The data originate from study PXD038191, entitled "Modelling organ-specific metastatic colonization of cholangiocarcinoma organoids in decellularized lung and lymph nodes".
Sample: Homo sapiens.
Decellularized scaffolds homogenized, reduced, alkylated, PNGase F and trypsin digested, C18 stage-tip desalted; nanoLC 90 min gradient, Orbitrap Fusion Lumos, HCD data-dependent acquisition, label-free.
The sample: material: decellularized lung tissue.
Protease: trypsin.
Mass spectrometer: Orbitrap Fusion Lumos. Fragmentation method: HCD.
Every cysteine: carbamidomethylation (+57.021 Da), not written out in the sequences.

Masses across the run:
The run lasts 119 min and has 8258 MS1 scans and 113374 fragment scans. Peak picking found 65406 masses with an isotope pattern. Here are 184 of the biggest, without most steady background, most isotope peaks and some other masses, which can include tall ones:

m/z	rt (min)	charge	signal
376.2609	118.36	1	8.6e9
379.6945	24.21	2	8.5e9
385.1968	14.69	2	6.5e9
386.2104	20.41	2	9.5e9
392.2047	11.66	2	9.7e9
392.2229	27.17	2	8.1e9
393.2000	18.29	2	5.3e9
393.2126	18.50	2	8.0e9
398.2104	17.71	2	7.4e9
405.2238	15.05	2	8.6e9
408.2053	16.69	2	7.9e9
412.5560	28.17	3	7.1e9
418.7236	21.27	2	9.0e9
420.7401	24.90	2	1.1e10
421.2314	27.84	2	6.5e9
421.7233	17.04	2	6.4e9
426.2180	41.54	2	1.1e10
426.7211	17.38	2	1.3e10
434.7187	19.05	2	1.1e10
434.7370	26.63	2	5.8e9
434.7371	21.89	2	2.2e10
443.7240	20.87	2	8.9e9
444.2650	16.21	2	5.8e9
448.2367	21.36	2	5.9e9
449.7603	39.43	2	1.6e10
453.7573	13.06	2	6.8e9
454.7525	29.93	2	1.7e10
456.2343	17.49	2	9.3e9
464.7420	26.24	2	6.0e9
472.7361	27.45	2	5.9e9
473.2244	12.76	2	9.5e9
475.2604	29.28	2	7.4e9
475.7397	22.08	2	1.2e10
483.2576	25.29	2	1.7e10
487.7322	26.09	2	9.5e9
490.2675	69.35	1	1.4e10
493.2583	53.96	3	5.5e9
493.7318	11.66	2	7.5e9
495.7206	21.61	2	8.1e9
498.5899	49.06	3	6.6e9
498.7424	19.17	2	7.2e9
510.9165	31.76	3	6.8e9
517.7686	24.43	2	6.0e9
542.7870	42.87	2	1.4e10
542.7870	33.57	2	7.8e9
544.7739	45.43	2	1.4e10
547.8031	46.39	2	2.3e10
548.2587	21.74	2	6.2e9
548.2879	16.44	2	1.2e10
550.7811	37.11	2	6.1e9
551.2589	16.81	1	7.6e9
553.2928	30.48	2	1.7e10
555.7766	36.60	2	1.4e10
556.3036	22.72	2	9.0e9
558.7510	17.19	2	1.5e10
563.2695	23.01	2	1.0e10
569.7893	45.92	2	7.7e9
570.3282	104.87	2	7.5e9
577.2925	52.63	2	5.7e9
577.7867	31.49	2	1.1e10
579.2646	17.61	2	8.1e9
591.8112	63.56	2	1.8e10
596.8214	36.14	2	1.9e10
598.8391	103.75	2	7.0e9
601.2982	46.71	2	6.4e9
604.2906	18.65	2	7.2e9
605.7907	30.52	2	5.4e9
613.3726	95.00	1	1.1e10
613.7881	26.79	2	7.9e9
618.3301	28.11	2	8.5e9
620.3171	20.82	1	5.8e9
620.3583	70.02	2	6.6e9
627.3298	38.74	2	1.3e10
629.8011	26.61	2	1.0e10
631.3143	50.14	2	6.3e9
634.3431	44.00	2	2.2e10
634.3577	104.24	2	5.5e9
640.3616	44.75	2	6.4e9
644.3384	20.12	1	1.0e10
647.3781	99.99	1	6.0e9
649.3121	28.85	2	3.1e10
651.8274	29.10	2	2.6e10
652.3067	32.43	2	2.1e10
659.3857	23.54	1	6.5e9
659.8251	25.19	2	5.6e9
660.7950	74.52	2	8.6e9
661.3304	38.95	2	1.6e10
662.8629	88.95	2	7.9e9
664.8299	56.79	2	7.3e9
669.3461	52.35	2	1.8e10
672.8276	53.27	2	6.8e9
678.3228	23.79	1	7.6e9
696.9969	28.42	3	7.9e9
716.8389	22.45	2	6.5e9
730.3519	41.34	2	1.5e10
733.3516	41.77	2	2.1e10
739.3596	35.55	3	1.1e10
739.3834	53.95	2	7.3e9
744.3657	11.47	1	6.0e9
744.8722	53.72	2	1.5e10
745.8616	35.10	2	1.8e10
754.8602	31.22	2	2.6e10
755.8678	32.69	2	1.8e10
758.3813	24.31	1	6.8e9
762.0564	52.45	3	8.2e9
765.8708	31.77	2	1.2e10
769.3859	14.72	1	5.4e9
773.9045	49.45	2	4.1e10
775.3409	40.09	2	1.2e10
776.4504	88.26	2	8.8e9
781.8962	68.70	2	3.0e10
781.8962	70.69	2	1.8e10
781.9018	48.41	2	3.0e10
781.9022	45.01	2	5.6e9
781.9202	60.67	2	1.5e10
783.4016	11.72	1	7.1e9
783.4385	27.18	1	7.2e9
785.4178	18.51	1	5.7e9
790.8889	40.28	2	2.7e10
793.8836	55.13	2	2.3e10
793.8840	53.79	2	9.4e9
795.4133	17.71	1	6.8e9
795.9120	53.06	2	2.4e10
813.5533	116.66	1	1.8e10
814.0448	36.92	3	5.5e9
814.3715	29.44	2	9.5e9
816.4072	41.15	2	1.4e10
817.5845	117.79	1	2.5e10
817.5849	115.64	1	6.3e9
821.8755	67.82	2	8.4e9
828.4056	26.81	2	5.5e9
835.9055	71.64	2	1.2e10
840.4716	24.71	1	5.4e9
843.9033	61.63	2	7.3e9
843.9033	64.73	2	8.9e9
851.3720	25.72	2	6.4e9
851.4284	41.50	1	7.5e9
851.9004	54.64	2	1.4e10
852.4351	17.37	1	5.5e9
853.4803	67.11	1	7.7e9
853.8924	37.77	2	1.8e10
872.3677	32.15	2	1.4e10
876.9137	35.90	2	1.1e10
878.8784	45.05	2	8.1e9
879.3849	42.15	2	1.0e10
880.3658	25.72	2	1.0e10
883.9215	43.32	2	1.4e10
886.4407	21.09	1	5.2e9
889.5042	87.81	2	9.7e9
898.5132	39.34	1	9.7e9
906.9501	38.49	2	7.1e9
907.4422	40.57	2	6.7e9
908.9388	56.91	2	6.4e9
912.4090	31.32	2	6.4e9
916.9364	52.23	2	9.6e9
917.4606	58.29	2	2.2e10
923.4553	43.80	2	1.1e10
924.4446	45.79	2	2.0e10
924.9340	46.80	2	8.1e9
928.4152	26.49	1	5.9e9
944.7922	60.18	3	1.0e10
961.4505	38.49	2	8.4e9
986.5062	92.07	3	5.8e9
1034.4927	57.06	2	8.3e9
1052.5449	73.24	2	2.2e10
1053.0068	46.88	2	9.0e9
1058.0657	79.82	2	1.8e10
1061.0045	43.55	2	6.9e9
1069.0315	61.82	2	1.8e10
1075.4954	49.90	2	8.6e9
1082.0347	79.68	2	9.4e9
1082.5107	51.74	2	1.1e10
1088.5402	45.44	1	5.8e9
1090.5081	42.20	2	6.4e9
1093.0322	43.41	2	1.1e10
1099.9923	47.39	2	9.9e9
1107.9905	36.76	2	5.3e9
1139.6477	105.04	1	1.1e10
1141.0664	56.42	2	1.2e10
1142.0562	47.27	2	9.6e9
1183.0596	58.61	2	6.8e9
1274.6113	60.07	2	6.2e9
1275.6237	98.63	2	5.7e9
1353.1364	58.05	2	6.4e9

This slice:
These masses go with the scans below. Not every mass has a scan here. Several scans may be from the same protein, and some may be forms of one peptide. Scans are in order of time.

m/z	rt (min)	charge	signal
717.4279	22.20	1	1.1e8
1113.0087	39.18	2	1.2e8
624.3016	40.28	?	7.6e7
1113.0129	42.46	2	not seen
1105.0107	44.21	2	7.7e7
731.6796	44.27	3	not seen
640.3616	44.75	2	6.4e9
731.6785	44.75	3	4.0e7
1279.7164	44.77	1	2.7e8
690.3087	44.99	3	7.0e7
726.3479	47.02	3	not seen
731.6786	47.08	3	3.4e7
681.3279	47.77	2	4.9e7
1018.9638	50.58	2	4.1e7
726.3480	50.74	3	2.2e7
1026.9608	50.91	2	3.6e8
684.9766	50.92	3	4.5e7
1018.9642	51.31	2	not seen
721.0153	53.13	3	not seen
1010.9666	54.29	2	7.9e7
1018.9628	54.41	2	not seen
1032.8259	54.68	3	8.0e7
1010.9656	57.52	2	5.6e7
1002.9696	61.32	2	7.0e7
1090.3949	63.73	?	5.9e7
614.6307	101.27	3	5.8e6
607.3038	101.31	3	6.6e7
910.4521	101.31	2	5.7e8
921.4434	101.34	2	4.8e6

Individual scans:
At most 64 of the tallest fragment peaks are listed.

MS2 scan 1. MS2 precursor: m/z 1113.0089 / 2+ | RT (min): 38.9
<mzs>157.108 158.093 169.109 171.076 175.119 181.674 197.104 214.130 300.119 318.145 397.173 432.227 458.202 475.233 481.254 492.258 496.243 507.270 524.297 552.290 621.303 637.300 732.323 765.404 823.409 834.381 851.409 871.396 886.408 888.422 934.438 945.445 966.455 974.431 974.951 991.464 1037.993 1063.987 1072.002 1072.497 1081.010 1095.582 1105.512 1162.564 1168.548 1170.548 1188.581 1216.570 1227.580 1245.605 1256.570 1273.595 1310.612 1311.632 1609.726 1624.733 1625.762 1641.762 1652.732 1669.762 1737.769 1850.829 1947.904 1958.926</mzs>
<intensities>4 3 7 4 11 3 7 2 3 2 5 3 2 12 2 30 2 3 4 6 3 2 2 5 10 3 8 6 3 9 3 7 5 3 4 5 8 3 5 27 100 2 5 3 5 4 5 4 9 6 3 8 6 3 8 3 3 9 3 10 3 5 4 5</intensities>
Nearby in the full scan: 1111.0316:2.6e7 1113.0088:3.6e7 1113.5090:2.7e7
Peak identities:
175.119 y1
492.258 y4
621.303 y5
888.422 y8
945.445 y9
1170.548 y11
1227.580 y12
214.130 b2
481.254 b5
552.290 b6
851.409 b9
157.108 y1-H2O
158.093 y1-NH3
475.233 y4-NH3
871.396 y8-NH3
1310.612 y13-CH4SO
1609.726 y16-CH4SO
1850.829 y19-CH4SO
197.104 b2-NH3
834.381 b9-NH3
934.438 b10-CH4SO
991.464 b11-CH4SO
1216.570 b13-CH4SO
1273.595 b14-CH4SO
1669.762 b18-CH4SO
524.297 a6
823.409 a9
1081.010 prec-CH4SO^2
300.119 int. P(ox)GE
318.145 int. P(ox)GF
397.173 int. PP(ox)GE
Possible peptides:
* RGPP(ox)GAP(ox)GEM(ox)GPQGPP(ox)GEP(ox)GFR (prob. 0.65)
Source protein: Collagen alpha-2(IV) chain (COL4A2, P08572), if the peptide is right

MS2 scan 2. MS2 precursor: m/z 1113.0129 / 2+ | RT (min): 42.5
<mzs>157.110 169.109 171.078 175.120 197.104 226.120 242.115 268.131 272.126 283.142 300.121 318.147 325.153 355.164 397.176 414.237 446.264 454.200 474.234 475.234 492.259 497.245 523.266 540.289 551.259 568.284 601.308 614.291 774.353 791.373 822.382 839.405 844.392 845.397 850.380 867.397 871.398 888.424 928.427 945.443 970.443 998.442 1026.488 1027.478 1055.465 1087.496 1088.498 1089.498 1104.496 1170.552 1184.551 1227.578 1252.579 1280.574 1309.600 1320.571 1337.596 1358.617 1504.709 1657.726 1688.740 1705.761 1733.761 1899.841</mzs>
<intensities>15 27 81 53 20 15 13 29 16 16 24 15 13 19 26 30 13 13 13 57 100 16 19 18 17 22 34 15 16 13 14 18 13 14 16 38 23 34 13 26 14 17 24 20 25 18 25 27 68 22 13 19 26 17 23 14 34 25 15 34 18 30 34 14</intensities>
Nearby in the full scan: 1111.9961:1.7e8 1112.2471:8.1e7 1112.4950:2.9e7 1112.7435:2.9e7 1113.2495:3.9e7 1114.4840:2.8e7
Peak identities:
175.120 y1
492.259 y4
791.373 y7
888.424 y8
945.443 y9
1170.552 y11
1227.578 y12
614.291 y12^2
1358.617 y13
1657.726 y16
497.245 b5
568.284 b6
867.397 b9
998.442 b10
1055.465 b11
1280.574 b13
1337.596 b14
774.353 b16^2
1733.761 b18
157.110 y1-H2O
475.234 y4-NH3
871.398 y8-NH3
928.427 y9-NH3
197.104 b2-NH3
551.259 b6-NH3
850.380 b9-NH3
1320.571 b14-NH3
540.289 a6
839.405 a9
970.443 a10
1252.579 a13
1309.600 a14
1705.761 a18
1104.496 prec-NH3^2
171.078 int. GP(ox)
226.120 int. PQ
242.115 int. P(ox)GA
268.131 int. GPP(ox)
283.142 int. GPQ
300.121 int. P(ox)GE
318.147 int. P(ox)GF
325.153 int. GPP(ox)G
355.164 int. P(ox)P(ox)GA
397.176 int. PP(ox)GE
Possible peptides:
* RGP(ox)P(ox)GAP(ox)GEMGPQGPP(ox)GEP(ox)GFR (prob. 0.70)
Source protein: Collagen alpha-2(IV) chain (COL4A2, P08572), if the peptide is right

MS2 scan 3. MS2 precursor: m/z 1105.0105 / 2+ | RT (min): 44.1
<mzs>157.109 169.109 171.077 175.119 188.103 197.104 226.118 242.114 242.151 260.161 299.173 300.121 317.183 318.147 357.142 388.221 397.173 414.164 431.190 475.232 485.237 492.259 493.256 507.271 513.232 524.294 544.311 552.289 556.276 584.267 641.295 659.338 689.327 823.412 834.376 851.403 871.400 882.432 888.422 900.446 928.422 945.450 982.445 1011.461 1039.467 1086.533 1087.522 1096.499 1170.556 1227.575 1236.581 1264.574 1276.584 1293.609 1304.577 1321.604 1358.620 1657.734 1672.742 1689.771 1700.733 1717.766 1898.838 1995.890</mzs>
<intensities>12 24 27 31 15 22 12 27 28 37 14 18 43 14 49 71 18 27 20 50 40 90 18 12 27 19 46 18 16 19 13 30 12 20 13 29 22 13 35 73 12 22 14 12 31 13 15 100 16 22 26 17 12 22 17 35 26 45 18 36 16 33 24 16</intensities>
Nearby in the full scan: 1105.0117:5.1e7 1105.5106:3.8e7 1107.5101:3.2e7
Peak identities:
175.119 y1
492.259 y4
888.422 y8
945.450 y9
1170.556 y11
1227.575 y12
1358.620 y13
1657.734 y16
1898.838 y19
1995.890 y20
552.289 b6
851.403 b9
982.445 b10
1039.467 b11
1264.574 b13
1321.604 b14
1717.766 b18
157.109 y1-H2O
475.232 y4-NH3
871.400 y8-NH3
928.422 y9-NH3
197.104 b2-NH3
834.376 b9-NH3
1304.577 b14-NH3
1700.733 b18-NH3
524.294 a6
823.412 a9
1236.581 a13
1293.609 a14
1689.771 a18
1096.499 prec-NH3^2
171.077 int. P(ox)G
226.118 int. PQ
242.114 int. P(ox)GA
300.121 int. P(ox)GE
318.147 int. P(ox)GF
357.142 int. GEP(ox)G
397.173 int. PP(ox)GE
Possible peptides:
* RGPP(ox)GAP(ox)GEMGPQGPP(ox)GEP(ox)GFR (prob. 0.35)
Source protein: Collagen alpha-2(IV) chain (COL4A2, P08572), if the peptide is right

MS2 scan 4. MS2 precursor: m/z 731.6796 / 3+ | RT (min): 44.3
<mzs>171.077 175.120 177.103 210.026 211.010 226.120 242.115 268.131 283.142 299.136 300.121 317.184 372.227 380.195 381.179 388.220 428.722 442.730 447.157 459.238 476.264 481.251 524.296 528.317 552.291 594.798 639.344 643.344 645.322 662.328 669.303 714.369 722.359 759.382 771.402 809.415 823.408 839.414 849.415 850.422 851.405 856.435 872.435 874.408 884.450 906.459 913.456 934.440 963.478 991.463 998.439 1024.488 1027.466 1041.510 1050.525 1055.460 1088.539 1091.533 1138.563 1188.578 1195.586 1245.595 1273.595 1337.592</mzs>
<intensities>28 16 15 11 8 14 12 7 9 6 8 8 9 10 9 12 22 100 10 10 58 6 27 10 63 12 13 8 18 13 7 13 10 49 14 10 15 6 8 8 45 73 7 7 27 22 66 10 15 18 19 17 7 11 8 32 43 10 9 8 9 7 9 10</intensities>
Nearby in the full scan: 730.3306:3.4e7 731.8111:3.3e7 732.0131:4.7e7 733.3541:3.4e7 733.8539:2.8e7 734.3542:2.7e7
Peak identities:
175.120 y1
476.264 y4
662.328 y6
759.382 y7
380.195 y7^2
856.435 y8
428.722 y8^2
913.456 y9
1041.510 y10
1138.563 y11
1195.586 y12
481.251 b5
552.291 b6
722.359 b8
851.405 b9
998.439 b10
1055.460 b11
1337.592 b14
669.303 b14^2
459.238 y4-NH3
839.414 y8-NH3
1024.488 y10-NH3
934.440 b10-CH4SO
991.463 b11-CH4SO
1273.595 b14-CH4SO
524.296 a6
823.408 a9
1027.466 a11
171.077 int. P(ox)G
226.120 int. PQ
242.115 int. P(ox)GA
268.131 int. GPP(ox)
283.142 int. GPQ
299.136 int. GAP(ox)G
300.121 int. P(ox)GE
381.179 int. PPGE
447.157 int. P(ox)GEM(ox)
Possible peptides:
* RGPP(ox)GAP(ox)GEM(ox)GPQGPPGEPGFR (prob. 0.65)
Source protein: Collagen alpha-2(IV) chain (COL4A2, P08572), if the peptide is right

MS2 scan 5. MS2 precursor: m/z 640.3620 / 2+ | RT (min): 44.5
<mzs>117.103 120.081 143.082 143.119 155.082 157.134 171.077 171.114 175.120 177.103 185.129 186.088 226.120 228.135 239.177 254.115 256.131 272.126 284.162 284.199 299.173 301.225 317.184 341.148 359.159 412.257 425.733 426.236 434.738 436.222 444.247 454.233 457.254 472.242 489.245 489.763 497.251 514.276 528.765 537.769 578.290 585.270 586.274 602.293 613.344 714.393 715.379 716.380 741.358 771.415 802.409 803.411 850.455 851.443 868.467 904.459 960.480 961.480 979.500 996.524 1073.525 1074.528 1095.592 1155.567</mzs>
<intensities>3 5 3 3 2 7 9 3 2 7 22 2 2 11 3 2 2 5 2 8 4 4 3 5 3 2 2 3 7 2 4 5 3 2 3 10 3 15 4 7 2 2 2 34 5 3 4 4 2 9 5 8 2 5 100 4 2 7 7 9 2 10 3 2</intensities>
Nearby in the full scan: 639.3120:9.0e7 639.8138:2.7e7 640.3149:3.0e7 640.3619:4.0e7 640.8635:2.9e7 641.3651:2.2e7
Peak identities:
175.120 y1
457.254 y4
514.276 y5
613.344 y6
714.393 y7
771.415 y8
868.467 y9
434.738 y9^2
996.524 y10
1095.592 y11
185.129 b2
284.199 b3
412.257 b4
497.251 y5-NH3
850.455 y9-H2O
851.443 y9-NH3
425.733 y9-H2O^2
979.500 y10-NH3
489.763 y10-H2O^2
157.134 a2
143.119 int. AV-CO
155.082 int. PG
171.114 int. AV
186.088 int. QG
226.120 int. QP
228.135 int. VQ
256.131 int. PGT
299.173 int. AVQ
Possible peptides:
* IAVQPGTVGPQGR (prob. 0.99)
Source protein: Collagen alpha-2(IV) chain (COL4A2, P08572)

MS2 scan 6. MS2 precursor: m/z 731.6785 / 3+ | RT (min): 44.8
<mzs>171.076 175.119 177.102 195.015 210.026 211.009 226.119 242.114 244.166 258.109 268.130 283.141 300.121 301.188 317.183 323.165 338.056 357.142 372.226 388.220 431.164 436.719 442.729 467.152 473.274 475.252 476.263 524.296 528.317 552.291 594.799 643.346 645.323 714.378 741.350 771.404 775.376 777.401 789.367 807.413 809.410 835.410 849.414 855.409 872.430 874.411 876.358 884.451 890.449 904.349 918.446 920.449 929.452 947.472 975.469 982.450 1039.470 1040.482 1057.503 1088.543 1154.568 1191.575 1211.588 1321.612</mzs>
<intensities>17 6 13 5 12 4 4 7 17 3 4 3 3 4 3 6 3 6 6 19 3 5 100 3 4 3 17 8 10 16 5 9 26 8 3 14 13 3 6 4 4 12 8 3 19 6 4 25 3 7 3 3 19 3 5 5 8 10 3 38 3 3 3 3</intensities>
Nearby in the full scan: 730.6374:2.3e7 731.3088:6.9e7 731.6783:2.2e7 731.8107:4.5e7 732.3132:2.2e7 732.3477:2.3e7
Peak identities:
175.119 y1
476.263 y4
775.376 y7
872.430 y8
436.719 y8^2
929.452 y9
1057.503 y10
1154.568 y11
1211.588 y12
552.291 b6
835.410 b9
982.450 b10
1039.470 b11
1321.612 b14
855.409 y8-NH3
1040.482 y10-NH3
918.446 b10-CH4SO
975.469 b11-CH4SO
524.296 a6
807.413 a9
226.119 int. GAP
242.114 int. P(ox)GA
268.130 int. GPP(ox)
283.141 int. GPQ
300.121 int. P(ox)GE
431.164 int. PGEM(ox)
Possible peptides:
* RGPP(ox)GAPGEM(ox)GPQGPP(ox)GEPGFR (prob. 0.35)
Source protein: Collagen alpha-2(IV) chain (COL4A2, P08572), if the peptide is right

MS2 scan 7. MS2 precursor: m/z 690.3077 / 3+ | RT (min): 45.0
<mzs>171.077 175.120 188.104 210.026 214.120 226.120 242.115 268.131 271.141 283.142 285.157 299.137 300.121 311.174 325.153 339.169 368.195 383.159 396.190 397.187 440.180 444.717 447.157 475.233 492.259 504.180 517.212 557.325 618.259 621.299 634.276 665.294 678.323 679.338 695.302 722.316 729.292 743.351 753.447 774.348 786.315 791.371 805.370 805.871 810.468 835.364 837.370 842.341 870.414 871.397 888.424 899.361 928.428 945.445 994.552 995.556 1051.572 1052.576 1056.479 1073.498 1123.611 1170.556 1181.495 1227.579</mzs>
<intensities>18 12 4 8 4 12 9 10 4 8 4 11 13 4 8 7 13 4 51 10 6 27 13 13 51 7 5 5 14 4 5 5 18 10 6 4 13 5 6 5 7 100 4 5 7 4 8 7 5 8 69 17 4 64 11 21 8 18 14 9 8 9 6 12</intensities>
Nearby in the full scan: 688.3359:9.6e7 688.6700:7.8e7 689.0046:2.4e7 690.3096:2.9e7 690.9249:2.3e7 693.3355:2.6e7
Peak identities:
175.120 y1
492.259 y4
621.299 y5
678.323 y6
791.371 y7
888.424 y8
444.717 y8^2
945.445 y9
1073.498 y10
1170.556 y11
1227.579 y12
837.370 y16^2
171.077 b2
268.131 b3
325.153 b4
396.190 b5
695.302 b8
842.341 b9
899.361 b10
1181.495 b13
475.233 y4-NH3
774.348 y7-NH3
870.414 y8-H2O
871.397 y8-NH3
928.428 y9-NH3
1056.479 y10-NH3
805.370 y16-CH4SO^2
835.364 b10-CH4SO
368.195 a5
226.120 int. PQ
242.115 int. GAP(ox)
283.142 int. GPQ
299.137 int. GAP(ox)G
300.121 int. P(ox)GE
339.169 int. P(ox)PGA
447.157 int. P(ox)GEM(ox)
504.180 int. P(ox)GEM(ox)G
805.871 y16-CH4SO^2 M+1
Possible peptides:
* GP(ox)PGAP(ox)GEM(ox)GPQGPP(ox)GEP(ox)GFR (prob. 0.35)
* GPP(ox)GAP(ox)GEM(ox)GPQGPP(ox)GEP(ox)GFR (prob. 0.35)
Source protein: Collagen alpha-2(IV) chain (COL4A2, P08572), if the peptide is right

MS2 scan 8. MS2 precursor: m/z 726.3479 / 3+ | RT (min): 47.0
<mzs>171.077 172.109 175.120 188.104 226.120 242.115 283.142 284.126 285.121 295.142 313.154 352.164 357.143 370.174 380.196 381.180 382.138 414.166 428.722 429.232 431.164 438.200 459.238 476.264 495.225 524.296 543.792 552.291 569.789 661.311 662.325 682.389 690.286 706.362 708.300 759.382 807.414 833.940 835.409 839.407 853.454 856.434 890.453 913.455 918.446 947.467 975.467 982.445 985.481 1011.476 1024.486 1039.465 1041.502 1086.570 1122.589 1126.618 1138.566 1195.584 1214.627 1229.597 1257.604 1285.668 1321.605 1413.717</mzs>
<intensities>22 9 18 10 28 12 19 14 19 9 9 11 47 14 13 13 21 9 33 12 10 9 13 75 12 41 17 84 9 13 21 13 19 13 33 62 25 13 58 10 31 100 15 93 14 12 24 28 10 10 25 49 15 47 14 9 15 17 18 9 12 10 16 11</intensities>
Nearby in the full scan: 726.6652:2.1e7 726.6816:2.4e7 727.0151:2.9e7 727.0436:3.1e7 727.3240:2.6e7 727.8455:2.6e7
Peak identities:
175.120 y1
476.264 y4
662.325 y6
759.382 y7
380.196 y7^2
856.434 y8
428.722 y8^2
913.455 y9
1041.502 y10
1138.566 y11
569.789 y11^2
1195.584 y12
552.291 b6
706.362 b8
835.409 b9
982.445 b10
1039.465 b11
1321.605 b14
661.311 b14^2
459.238 y4-NH3
839.407 y8-NH3
1024.486 y10-NH3
918.446 b10-CH4SO
975.467 b11-CH4SO
1257.604 b14-CH4SO
524.296 a6
807.414 a9
1011.476 a11
171.077 int. P(ox)G
226.120 int. PQ
242.115 int. P(ox)GA
283.142 int. GPQ
284.126 int. PGE
381.180 int. PPGE
431.164 int. PGEM(ox)
438.200 int. PGEPG
Possible peptides:
* RGPP(ox)GAPGEM(ox)GPQGPPGEPGFR (prob. 0.70)
Source protein: Collagen alpha-2(IV) chain (COL4A2, P08572), if the peptide is right

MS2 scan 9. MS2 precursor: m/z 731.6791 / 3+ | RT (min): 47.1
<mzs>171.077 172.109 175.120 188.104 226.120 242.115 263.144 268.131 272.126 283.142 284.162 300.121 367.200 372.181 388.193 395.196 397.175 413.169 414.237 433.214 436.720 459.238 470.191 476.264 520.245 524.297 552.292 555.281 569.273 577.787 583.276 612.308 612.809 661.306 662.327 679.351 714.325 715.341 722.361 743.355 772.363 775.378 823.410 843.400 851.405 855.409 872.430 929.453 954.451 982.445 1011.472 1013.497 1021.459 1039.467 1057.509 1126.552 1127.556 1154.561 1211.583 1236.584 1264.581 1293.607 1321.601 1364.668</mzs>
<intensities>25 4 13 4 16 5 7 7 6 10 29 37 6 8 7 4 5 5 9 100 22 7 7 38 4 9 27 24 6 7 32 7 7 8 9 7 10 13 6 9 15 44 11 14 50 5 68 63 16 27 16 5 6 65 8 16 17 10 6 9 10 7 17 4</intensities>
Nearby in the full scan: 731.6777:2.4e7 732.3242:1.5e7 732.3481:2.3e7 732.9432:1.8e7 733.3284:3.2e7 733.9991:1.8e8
Peak identities:
175.120 y1
476.264 y4
662.327 y6
775.378 y7
388.193 y7^2
872.430 y8
436.720 y8^2
929.453 y9
1057.509 y10
1154.561 y11
577.787 y11^2
1211.583 y12
552.292 b6
722.361 b8
851.405 b9
982.445 b10
1039.467 b11
1264.581 b13
1321.601 b14
661.306 b14^2
459.238 y4-NH3
855.409 y8-NH3
569.273 y11-NH3^2
1021.459 b11-H2O
524.297 a6
823.410 a9
954.451 a10
1011.472 a11
1236.584 a13
1293.607 a14
171.077 int. P(ox)G
226.120 int. PQ
242.115 int. P(ox)GA
268.131 int. GPP(ox)
283.142 int. GPQ
300.121 int. P(ox)GE
397.175 int. PP(ox)GE
Possible peptides:
* RGPP(ox)GAP(ox)GEMGPQGPP(ox)GEPGFR (prob. 0.70)
Source protein: Collagen alpha-2(IV) chain (COL4A2, P08572), if the peptide is right

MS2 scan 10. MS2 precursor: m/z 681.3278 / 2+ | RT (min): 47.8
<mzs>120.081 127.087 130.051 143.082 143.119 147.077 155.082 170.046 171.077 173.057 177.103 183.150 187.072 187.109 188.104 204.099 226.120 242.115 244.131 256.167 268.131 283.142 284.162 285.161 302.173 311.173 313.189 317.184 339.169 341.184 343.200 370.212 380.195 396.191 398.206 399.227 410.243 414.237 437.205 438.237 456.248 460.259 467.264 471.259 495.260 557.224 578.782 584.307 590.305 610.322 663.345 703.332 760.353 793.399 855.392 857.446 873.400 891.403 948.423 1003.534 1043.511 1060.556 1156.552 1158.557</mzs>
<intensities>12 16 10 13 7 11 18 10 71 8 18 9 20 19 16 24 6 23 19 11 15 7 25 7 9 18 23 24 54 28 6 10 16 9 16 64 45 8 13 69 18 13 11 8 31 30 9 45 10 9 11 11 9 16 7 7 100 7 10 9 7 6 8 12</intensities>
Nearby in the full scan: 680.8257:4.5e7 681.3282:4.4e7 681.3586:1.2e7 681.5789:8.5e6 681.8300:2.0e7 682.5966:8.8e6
Peak identities:
147.077 y1
204.099 y2
317.184 y3
414.237 y4
471.259 y5
793.399 y8
1003.534 y10
1060.556 y11
173.057 b2
891.403 b9
948.423 b10
1158.557 b12
130.051 y1-NH3
187.072 y2-NH3
283.142 int. QGP
590.305 int. PIGHQG
Possible peptides:
* GDEGPIGHQGPIGQ (prob. 0.99)
Source protein: Collagen alpha-2(IV) chain (COL4A2, P08572)

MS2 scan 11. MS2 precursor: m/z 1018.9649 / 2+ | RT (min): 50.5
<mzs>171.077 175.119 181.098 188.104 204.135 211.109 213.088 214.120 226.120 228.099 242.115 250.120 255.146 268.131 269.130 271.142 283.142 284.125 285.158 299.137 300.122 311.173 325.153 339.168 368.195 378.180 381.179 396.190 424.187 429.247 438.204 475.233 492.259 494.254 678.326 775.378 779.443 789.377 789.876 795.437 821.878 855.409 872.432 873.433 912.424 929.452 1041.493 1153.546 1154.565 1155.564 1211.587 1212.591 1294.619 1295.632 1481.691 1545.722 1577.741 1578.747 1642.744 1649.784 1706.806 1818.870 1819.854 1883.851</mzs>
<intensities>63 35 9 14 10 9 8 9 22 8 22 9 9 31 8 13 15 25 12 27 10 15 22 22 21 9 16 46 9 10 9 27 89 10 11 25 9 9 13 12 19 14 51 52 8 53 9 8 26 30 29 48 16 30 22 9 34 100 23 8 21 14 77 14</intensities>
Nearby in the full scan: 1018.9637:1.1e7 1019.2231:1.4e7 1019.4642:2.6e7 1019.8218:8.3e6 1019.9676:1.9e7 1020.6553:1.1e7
Peak identities:
175.119 y1
492.259 y4
678.326 y6
775.378 y7
872.432 y8
929.452 y9
1154.565 y11
1211.587 y12
268.131 b3
325.153 b4
396.190 b5
475.233 y4-NH3
855.409 y8-NH3
912.424 y9-NH3
250.120 b3-H2O
378.180 b5-H2O
368.195 a5
242.115 int. P(ox)GA
283.142 int. GPQ
284.125 int. PGE
299.137 int. GAP(ox)G
300.122 int. P(ox)GE
339.168 int. PP(ox)GA
381.179 int. PPGE
873.433 y8 M+1
1155.564 y11 M+1
Possible peptides:
* GPP(ox)GAP(ox)GEMGPQGPPGEP(ox)GFR (prob. 0.40)
* GP(ox)PGAP(ox)GEMGPQGPPGEP(ox)GFR (prob. 0.25)
* GPP(ox)GAPGEM(ox)GPQGPPGEP(ox)GFR (prob. 0.05)
Source protein: Collagen alpha-2(IV) chain (COL4A2, P08572), if the peptide is right

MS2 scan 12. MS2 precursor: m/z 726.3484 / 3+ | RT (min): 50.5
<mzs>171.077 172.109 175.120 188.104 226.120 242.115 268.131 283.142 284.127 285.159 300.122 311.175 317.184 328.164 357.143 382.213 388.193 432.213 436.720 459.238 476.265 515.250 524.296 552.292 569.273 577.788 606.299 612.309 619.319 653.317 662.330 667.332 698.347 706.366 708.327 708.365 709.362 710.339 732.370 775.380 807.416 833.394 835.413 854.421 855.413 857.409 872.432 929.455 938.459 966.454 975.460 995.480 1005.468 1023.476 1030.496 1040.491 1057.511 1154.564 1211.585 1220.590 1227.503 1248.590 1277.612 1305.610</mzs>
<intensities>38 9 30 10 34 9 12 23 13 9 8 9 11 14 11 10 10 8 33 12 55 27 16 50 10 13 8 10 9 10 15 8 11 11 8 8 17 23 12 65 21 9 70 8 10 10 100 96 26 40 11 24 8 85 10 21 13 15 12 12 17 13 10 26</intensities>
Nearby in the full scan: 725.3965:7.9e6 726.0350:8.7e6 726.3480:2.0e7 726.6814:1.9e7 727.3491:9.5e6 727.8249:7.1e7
Peak identities:
175.120 y1
476.265 y4
662.330 y6
775.380 y7
388.193 y7^2
872.432 y8
436.720 y8^2
929.455 y9
1057.511 y10
1154.564 y11
577.788 y11^2
1211.585 y12
606.299 y12^2
552.292 b6
706.366 b8
835.413 b9
966.454 b10
1023.476 b11
1248.590 b13
1305.610 b14
459.238 y4-NH3
854.421 y8-H2O
855.413 y8-NH3
1040.491 y10-NH3
569.273 y11-NH3^2
1005.468 b11-H2O
524.296 a6
807.416 a9
938.459 a10
995.480 a11
1220.590 a13
1277.612 a14
171.077 int. P(ox)G
226.120 int. PQ
242.115 int. P(ox)GA
268.131 int. GPP(ox)
283.142 int. GPQ
284.127 int. PGE
300.122 int. P(ox)GE
Possible peptides:
* RGPP(ox)GAPGEMGPQGPP(ox)GEPGFR (prob. 0.70)
Source protein: Collagen alpha-2(IV) chain (COL4A2, P08572), if the peptide is right

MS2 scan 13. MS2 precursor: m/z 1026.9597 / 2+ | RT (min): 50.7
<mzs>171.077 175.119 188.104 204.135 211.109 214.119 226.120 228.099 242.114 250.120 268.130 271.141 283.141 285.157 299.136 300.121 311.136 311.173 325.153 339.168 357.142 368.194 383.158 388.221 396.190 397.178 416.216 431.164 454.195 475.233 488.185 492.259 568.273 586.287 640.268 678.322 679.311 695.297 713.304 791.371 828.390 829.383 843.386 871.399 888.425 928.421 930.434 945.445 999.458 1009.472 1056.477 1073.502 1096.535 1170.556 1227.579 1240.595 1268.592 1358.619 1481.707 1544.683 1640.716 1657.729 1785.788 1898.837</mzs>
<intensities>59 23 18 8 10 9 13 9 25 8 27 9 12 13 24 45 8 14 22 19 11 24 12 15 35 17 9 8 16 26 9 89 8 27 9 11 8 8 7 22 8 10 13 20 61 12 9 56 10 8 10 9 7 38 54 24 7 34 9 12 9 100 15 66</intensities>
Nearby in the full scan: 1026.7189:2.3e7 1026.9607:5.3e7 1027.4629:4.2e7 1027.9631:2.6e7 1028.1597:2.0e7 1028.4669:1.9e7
Peak identities:
175.119 y1
492.259 y4
678.322 y6
791.371 y7
888.425 y8
945.445 y9
1073.502 y10
1170.556 y11
1227.579 y12
1358.619 y13
1544.683 y15
1657.729 y16
1785.788 y18
1898.837 y19
268.130 b3
325.153 b4
396.190 b5
695.297 b8
475.233 y4-NH3
871.399 y8-NH3
928.421 y9-NH3
1056.477 y10-NH3
1640.716 y16-NH3
250.120 b3-H2O
368.194 a5
171.077 int. P(ox)G
211.109 int. PP(ox)
226.120 int. PQ
242.114 int. P(ox)GA
283.141 int. GPQ
299.136 int. GAP(ox)G
300.121 int. P(ox)GE
339.168 int. PP(ox)GA
357.142 int. GEP(ox)G
431.164 int. P(ox)GEM
488.185 int. P(ox)GEMG
Possible peptides:
* GPP(ox)GAP(ox)GEMGPQGPP(ox)GEP(ox)GFR (prob. 0.65)
* GP(ox)PGAP(ox)GEMGPQGPP(ox)GEP(ox)GFR (prob. 0.10)
Source protein: Collagen alpha-2(IV) chain (COL4A2, P08572), if the peptide is right

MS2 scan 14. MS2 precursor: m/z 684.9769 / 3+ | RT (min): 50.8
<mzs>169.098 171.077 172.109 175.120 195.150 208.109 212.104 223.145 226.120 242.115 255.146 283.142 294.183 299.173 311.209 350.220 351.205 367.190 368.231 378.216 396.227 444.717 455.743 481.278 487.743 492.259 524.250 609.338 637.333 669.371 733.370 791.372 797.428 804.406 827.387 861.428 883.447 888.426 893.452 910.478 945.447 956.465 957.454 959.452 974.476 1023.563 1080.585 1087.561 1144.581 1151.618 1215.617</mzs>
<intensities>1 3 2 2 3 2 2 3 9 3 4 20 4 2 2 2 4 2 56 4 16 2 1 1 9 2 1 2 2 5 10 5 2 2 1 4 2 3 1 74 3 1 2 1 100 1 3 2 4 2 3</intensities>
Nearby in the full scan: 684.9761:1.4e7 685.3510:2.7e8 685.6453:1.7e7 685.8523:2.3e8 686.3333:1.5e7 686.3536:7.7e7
Peak identities:
175.120 y1
492.259 y4
791.372 y7
888.426 y8
444.717 y8^2
945.447 y9
Possible peptides:
* GPP(ox)GAP(ox)GEMGPQGPP(ox)GEP(ox)GFR (prob. 0.10)
* GP(ox)PGAP(ox)GEMGPQGPP(ox)GEP(ox)GFR (prob. 0.05)
* GP(ox)P(ox)GAPGEMGPQGPP(ox)GEP(ox)GFR (prob. 0.05)
Source protein: Collagen alpha-2(IV) chain (COL4A2, P08572), if the peptide is right

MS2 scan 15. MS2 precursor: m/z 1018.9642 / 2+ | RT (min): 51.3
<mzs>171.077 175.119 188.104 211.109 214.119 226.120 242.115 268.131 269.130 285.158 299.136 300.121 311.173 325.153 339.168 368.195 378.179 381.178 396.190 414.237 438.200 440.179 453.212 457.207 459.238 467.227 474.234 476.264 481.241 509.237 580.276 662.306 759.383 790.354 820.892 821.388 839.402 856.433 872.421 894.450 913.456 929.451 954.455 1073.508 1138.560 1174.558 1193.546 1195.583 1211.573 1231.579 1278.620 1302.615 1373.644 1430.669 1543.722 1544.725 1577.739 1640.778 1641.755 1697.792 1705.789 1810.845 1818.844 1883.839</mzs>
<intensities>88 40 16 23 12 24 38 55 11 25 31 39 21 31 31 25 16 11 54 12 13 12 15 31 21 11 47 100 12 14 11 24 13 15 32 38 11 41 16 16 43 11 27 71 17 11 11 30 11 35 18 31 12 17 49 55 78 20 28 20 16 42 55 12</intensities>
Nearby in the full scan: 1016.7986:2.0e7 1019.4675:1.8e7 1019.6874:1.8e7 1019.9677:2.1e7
Peak identities:
175.119 y1
476.264 y4
759.383 y7
856.433 y8
913.456 y9
1138.560 y11
1195.583 y12
1641.755 y16
268.131 b3
325.153 b4
396.190 b5
509.237 b6
459.238 y4-NH3
839.402 y8-NH3
1278.620 y13-CH4SO
1577.739 y16-CH4SO
1818.844 y19-CH4SO
378.179 b5-H2O
368.195 a5
481.241 a6
242.115 int. P(ox)GA
299.136 int. GAP(ox)G
300.121 int. P(ox)GE
339.168 int. PP(ox)GA
381.178 int. PPGE
438.200 int. PGEPG
Possible peptides:
* GPP(ox)GAP(ox)GEM(ox)GPQGPPGEPGFR (prob. 0.45)
* GP(ox)PGAP(ox)GEM(ox)GPQGPPGEPGFR (prob. 0.20)
Source protein: Collagen alpha-2(IV) chain (COL4A2, P08572), if the peptide is right

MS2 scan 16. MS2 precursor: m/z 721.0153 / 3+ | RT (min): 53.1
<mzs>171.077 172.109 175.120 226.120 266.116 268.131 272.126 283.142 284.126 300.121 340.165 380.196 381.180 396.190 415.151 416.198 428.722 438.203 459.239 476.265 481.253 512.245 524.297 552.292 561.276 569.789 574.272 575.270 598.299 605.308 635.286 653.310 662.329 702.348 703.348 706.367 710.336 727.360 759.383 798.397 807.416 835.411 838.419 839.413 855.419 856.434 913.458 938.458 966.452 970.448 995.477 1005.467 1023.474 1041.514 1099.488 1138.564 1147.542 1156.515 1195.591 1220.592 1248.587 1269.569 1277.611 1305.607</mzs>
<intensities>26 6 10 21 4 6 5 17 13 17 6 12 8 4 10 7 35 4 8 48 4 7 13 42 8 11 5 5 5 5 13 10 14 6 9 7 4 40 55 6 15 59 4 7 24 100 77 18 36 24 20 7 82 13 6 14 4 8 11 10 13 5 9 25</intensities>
Peak identities:
175.120 y1
476.265 y4
605.308 y5
662.329 y6
759.383 y7
380.196 y7^2
856.434 y8
428.722 y8^2
913.458 y9
1041.514 y10
1138.564 y11
569.789 y11^2
1195.591 y12
598.299 y12^2
481.253 b5
552.292 b6
706.367 b8
835.411 b9
966.452 b10
1023.474 b11
512.245 b11^2
1248.587 b13
1305.607 b14
653.310 b14^2
459.239 y4-NH3
838.419 y8-H2O
839.413 y8-NH3
561.276 y11-NH3^2
1005.467 b11-H2O
524.297 a6
807.416 a9
938.458 a10
995.477 a11
1220.592 a13
1277.611 a14
171.077 int. P(ox)G
226.120 int. PQ
266.116 int. PGE-H2O
268.131 int. GPP(ox)
283.142 int. GPQ
284.126 int. PGE
340.165 int. GPQG
381.180 int. PPGE
396.190 int. P(ox)GAPG
438.203 int. PGEPG
Possible peptides:
* RGPP(ox)GAPGEMGPQGPPGEPGFR (prob. 0.90)
* RGP(ox)PGAPGEMGPQGPPGEPGFR (prob. 0.05)
Source protein: Collagen alpha-2(IV) chain (COL4A2, P08572)

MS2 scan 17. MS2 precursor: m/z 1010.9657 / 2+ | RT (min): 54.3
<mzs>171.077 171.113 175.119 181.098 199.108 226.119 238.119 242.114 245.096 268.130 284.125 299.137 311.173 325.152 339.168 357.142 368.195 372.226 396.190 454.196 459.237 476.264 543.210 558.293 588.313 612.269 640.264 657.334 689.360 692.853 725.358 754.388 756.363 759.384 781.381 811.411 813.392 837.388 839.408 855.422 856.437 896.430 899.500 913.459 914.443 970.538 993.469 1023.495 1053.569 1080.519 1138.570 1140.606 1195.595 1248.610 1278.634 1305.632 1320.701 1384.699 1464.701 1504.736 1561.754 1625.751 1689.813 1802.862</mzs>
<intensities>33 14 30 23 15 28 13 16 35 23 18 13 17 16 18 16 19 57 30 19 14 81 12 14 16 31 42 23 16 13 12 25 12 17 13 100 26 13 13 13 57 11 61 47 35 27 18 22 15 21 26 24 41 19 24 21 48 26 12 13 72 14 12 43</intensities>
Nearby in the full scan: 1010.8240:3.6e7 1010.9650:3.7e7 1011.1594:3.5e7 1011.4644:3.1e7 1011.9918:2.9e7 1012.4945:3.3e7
Peak identities:
175.119 y1
476.264 y4
759.384 y7
856.437 y8
913.459 y9
1138.570 y11
1195.595 y12
1625.751 y16
268.130 b3
325.152 b4
396.190 b5
459.237 y4-NH3
839.408 y8-NH3
896.430 y9-NH3
368.195 a5
242.114 int. P(ox)GA
284.125 int. PGE
299.137 int. GAP(ox)G
339.168 int. PP(ox)GA
Possible peptides:
* GPP(ox)GAP(ox)GEMGPQGPPGEPGFR (prob. 0.30)
* GPP(ox)GAPGEM(ox)GPQGPPGEPGFR (prob. 0.20)
* GP(ox)PGAP(ox)GEMGPQGPPGEPGFR (prob. 0.15)
* GP(ox)PGAPGEM(ox)GPQGPPGEPGFR (prob. 0.05)
Source protein: Collagen alpha-2(IV) chain (COL4A2, P08572), if the peptide is right

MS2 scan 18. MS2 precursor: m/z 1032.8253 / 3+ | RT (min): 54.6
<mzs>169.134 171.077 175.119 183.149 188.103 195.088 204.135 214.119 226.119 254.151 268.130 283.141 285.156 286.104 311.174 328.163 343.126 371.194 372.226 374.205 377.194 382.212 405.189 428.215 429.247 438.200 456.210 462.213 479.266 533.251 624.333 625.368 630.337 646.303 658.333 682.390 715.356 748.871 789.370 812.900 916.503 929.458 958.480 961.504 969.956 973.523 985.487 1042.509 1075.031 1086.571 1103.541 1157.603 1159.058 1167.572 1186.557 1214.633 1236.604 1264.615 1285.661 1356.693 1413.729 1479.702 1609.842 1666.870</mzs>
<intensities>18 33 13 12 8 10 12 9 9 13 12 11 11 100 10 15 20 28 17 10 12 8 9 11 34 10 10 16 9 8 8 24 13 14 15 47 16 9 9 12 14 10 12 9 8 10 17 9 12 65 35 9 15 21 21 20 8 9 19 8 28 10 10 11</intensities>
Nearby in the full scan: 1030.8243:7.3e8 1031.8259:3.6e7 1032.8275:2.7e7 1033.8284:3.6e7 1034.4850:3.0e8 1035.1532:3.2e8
Peak identities:
175.119 y1
533.251 y5
646.303 y6
929.458 y9
1186.557 y12
748.871 y15^2
812.900 y17^2
969.956 y20^2
1075.031 y22^2
1103.541 y23^2
1167.572 y24^2
1264.615 y26^2
328.163 y3-NH3
1479.702 y15-NH3
1159.058 y24-NH3^2
226.119 int. GAP
283.141 int. QGP
371.194 int. SP(ox)GL
428.215 int. IGQE
Possible peptides:
* GDEGPIGHQGPIGQEGAPGRP(ox)GSP(ox)GLP(ox)GMP(ox)GR (prob. 0.35)
Source protein: Collagen alpha-2(IV) chain (COL4A2, P08572), if the peptide is right

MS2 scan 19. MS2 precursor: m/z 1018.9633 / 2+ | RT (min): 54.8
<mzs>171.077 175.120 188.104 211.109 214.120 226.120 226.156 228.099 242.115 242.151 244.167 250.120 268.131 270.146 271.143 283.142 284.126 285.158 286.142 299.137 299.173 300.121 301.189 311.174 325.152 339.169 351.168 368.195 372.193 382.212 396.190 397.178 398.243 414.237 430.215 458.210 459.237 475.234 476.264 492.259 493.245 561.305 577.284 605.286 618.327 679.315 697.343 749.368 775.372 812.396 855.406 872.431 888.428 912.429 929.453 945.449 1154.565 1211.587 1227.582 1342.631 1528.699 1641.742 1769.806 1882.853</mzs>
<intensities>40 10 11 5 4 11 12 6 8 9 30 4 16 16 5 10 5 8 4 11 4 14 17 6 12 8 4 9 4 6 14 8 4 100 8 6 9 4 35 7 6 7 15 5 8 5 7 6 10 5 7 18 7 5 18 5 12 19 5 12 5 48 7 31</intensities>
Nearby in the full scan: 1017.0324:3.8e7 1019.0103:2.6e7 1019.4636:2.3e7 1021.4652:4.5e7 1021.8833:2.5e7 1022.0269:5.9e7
Peak identities:
175.120 y1
476.264 y4
775.372 y7
872.431 y8
929.453 y9
1154.565 y11
1211.587 y12
1342.631 y13
1528.699 y15
1641.742 y16
1769.806 y18
1882.853 y19
268.131 b3
325.152 b4
396.190 b5
459.237 y4-NH3
855.406 y8-NH3
912.429 y9-NH3
250.120 b3-H2O
368.195 a5
242.115 int. P(ox)GA
283.142 int. GPQ
284.126 int. GEP
299.137 int. GAP(ox)G
300.121 int. P(ox)GE
339.169 int. PP(ox)GA
493.245 int. PQGPP(ox)
Possible peptides:
* GPP(ox)GAP(ox)GEMGPQGPP(ox)GEPGFR (prob. 0.60)
* GP(ox)PGAP(ox)GEMGPQGPP(ox)GEPGFR (prob. 0.10)
Source protein: Collagen alpha-2(IV) chain (COL4A2, P08572), if the peptide is right

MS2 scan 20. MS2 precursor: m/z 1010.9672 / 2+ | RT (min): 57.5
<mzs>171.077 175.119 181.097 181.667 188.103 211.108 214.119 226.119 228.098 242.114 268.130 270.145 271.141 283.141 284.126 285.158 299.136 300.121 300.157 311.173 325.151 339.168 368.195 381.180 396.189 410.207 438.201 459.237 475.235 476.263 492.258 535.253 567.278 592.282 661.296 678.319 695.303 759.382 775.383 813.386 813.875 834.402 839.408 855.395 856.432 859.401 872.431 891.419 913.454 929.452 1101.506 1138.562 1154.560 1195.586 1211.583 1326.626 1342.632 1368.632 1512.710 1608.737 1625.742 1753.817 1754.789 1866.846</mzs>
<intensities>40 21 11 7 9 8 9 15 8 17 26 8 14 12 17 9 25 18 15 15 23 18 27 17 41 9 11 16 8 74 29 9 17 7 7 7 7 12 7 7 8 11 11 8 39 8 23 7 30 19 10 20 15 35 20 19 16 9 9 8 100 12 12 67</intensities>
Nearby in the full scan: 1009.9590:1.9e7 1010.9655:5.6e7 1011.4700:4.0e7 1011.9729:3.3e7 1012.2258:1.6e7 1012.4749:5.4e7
Against scan 16, the neutral mass is about 140.10 Da lighter. Recurring here: scan 16's y1, y4, y7, y8, y9, y11 and y12. Shifted by that mass: that scan's b9 to 695.303 (b8 here).
Peak identities:
175.119 y1
476.263 y4
759.382 y7
856.432 y8
913.454 y9
1138.562 y11
1195.586 y12
1326.626 y13
1512.710 y15
1625.742 y16
1753.817 y18
1866.846 y19
268.130 b3
325.151 b4
396.189 b5
695.303 b8
459.237 y4-NH3
839.408 y8-NH3
368.195 a5
171.077 int. P(ox)G
211.108 int. PP(ox)
226.119 int. PQ
242.114 int. P(ox)GA
283.141 int. GPQ
284.126 int. PGE
299.136 int. GAP(ox)G
300.121 int. P(ox)GE
339.168 int. PP(ox)GA
381.180 int. PPGE
438.201 int. PGEPG
535.253 int. PPGEPG
Possible peptides:
* GPP(ox)GAP(ox)GEMGPQGPPGEPGFR (prob. 0.60)
* GP(ox)PGAP(ox)GEMGPQGPPGEPGFR (prob. 0.10)
Source protein: Collagen alpha-2(IV) chain (COL4A2, P08572), if the peptide is right

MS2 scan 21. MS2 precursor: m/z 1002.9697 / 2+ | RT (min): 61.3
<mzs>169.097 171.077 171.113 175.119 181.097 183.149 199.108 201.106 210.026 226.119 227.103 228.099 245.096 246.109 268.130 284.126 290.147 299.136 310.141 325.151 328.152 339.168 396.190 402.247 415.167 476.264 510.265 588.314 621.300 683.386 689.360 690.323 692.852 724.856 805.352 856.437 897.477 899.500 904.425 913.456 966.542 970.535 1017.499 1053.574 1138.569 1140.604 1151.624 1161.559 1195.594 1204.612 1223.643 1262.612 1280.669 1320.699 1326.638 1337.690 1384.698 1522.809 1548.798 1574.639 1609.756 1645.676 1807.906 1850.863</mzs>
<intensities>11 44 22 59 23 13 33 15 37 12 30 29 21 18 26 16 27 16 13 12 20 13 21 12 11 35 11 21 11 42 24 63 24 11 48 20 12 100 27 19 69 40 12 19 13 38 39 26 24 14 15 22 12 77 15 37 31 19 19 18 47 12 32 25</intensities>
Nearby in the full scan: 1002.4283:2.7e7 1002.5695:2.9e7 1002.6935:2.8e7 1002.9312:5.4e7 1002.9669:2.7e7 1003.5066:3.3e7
Relative to scan 16, the neutral mass is about 156.10 Da lighter. Recurring here: scan 16's y1, y4, y8, y9, y11 and y12. Moved by the same mass: that scan's b5 to 325.151 (b4 here), b6 to 396.190 (b5 here).
Peak identities:
175.119 y1
476.264 y4
856.437 y8
913.456 y9
1138.569 y11
1195.594 y12
1326.638 y13
1609.756 y16
1850.863 y19
268.130 b3
325.151 b4
396.190 b5
Possible peptides:
* GPP(ox)GAPGEMGPQGPPGEPGFR (prob. 0.65)
* GP(ox)PGAPGEMGPQGPPGEPGFR (prob. 0.10)
Source protein: Collagen alpha-2(IV) chain (COL4A2, P08572), if the peptide is right

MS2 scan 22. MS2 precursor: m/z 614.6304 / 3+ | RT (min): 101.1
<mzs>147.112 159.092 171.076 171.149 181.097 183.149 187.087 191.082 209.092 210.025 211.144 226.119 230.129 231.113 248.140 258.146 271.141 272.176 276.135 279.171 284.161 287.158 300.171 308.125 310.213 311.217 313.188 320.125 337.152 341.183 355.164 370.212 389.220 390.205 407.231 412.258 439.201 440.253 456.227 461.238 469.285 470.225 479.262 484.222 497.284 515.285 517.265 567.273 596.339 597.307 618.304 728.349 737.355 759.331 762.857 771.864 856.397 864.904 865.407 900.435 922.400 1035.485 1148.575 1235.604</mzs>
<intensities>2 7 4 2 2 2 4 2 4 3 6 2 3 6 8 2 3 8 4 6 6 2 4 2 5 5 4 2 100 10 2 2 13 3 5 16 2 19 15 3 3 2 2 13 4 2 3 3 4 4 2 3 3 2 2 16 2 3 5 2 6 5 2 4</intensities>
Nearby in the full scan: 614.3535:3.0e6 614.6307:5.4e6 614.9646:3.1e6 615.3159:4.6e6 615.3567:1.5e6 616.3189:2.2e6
Peak identities:
147.112 y1
759.331 y6
922.400 y7
1035.485 y8
1148.575 y9
1235.604 y10
618.304 y10^2
728.349 y12^2
771.864 y13^2
864.904 y14^2
300.171 b2
762.857 y13-H2O^2
856.397 y14-NH3^2
272.176 a2
159.092 imm. W
865.407 y14^2 M+1
Possible peptides:
* LWSGYSLLYFEGQEK and a sodium ion in place of a proton (+21.982 Da), position not fixed by the fragments (prob. 0.90)
Source protein: Collagen alpha-2(IV) chain (COL4A2, P08572)

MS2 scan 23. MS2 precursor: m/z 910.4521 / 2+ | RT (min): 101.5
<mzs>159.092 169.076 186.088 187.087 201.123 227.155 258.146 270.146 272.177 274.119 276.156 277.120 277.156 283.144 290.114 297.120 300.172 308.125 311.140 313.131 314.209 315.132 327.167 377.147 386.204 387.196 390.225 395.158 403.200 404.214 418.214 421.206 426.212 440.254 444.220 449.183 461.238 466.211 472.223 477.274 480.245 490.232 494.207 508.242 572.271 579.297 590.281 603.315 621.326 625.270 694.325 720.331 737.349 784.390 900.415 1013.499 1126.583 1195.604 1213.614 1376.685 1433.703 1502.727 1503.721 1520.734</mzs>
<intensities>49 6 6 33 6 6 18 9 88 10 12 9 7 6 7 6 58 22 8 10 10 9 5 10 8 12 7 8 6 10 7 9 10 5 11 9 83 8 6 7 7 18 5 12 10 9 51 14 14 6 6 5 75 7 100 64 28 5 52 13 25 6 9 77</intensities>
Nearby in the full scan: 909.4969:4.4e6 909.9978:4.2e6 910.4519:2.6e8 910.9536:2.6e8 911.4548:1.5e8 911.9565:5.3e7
Compared with scan 22, this peptide measures about 21.98 Da lighter. Shared peaks include scan 22's b2. Moved by the same mass: scan 22's y6 to 737.349, y7 to 900.415, y8 to 1013.499, y9 to 1126.583, y10 to 1213.614.
Peak identities:
276.156 y2
404.214 y3
461.238 y4
590.281 y5
737.349 y6
900.415 y7
1013.499 y8
1126.583 y9
1213.614 y10
1376.685 y11
1433.703 y12
1520.734 y13
300.172 b2
694.325 b6
258.146 y2-H2O
386.204 y3-H2O
572.271 y5-H2O
1195.604 y10-H2O
1502.727 y13-H2O
426.212 b4-H2O
272.177 a2
186.088 int. GQ
201.123 int. SL
274.119 int. WS
277.120 int. FE
277.156 int. LY
283.144 int. YF-CO
290.114 int. SGY-H2O
297.120 int. EGQ-H2O
308.125 int. SGY
311.140 int. YF
314.209 int. SLL
315.132 int. EGQ
395.158 int. SGYS
477.274 int. YSLL
494.207 int. WSGY
159.092 imm. W
1503.721 y13-H2O M+1
Possible peptides:
* LWSGYSLLYFEGQEK (prob. 0.99)
Source protein: Collagen alpha-2(IV) chain (COL4A2, P08572)

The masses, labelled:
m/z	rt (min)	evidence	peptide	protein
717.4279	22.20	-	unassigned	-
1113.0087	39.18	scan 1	RGPP(ox)GAP(ox)GEM(ox)GPQGPP(ox)GEP(ox)GFR (uncertain)	COL4A2, if the peptide is right
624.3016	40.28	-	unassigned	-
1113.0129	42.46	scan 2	RGP(ox)P(ox)GAP(ox)GEMGPQGPP(ox)GEP(ox)GFR (uncertain)	COL4A2, if the peptide is right
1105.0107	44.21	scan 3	RGPP(ox)GAP(ox)GEMGPQGPP(ox)GEP(ox)GFR (only a guess)	COL4A2, if the peptide is right
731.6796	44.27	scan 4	RGPP(ox)GAP(ox)GEM(ox)GPQGPPGEPGFR (uncertain)	COL4A2, if the peptide is right
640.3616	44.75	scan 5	IAVQPGTVGPQGR	COL4A2
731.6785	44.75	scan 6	RGPP(ox)GAPGEM(ox)GPQGPP(ox)GEPGFR (only a guess)	COL4A2, if the peptide is right
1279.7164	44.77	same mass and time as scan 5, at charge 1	IAVQPGTVGPQGR	COL4A2
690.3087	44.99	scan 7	GP(ox)PGAP(ox)GEM(ox)GPQGPP(ox)GEP(ox)GFR (only a guess)	COL4A2, if the peptide is right
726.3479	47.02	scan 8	RGPP(ox)GAPGEM(ox)GPQGPPGEPGFR (uncertain)	COL4A2, if the peptide is right
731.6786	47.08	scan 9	RGPP(ox)GAP(ox)GEMGPQGPP(ox)GEPGFR (uncertain)	COL4A2, if the peptide is right
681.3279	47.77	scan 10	GDEGPIGHQGPIGQ	COL4A2
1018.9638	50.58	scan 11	GPP(ox)GAP(ox)GEMGPQGPPGEP(ox)GFR (only a guess)	COL4A2, if the peptide is right
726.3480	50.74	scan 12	RGPP(ox)GAPGEMGPQGPP(ox)GEPGFR (uncertain)	COL4A2, if the peptide is right
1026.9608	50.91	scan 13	GPP(ox)GAP(ox)GEMGPQGPP(ox)GEP(ox)GFR (uncertain)	COL4A2, if the peptide is right
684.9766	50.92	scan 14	GPP(ox)GAP(ox)GEMGPQGPP(ox)GEP(ox)GFR (only a guess)	COL4A2, if the peptide is right
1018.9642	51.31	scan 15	GPP(ox)GAP(ox)GEM(ox)GPQGPPGEPGFR (only a guess)	COL4A2, if the peptide is right
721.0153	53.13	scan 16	RGPP(ox)GAPGEMGPQGPPGEPGFR (site uncertain)	COL4A2
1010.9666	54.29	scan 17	GPP(ox)GAP(ox)GEMGPQGPPGEPGFR (only a guess)	COL4A2, if the peptide is right
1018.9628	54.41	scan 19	GPP(ox)GAP(ox)GEMGPQGPP(ox)GEPGFR (uncertain)	COL4A2, if the peptide is right
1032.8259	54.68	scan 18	GDEGPIGHQGPIGQEGAPGRP(ox)GSP(ox)GLP(ox)GMP(ox)GR (only a guess)	COL4A2, if the peptide is right
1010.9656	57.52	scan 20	GPP(ox)GAP(ox)GEMGPQGPPGEPGFR (uncertain)	COL4A2, if the peptide is right
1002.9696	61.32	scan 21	GPP(ox)GAPGEMGPQGPPGEPGFR (uncertain)	COL4A2, if the peptide is right
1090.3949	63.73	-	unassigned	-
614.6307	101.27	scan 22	LWSGYSLLYFEGQEK plus a sodium ion in place of a proton (+21.982 Da), site not determined	COL4A2
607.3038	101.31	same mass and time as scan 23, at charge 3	LWSGYSLLYFEGQEK	COL4A2
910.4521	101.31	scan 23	LWSGYSLLYFEGQEK	COL4A2
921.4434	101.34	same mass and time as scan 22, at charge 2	LWSGYSLLYFEGQEK with a sodium ion in place of a proton (+21.982 Da) (unlocalised)	COL4A2

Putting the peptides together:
- Scans 5, 10, 16, 22 and 23: 4 peptides of Collagen alpha-2(IV) chain (COL4A2, P08572). These scans cover residues 1397-1431, 1453-1466 and 1511-1525 of its 1712 residues. Scans 1, 2, 3, 4, 6, 7, 8, 9, 11, 12, 13, 14, 15, 17, 18, 19, 20 and 21 may belong here too.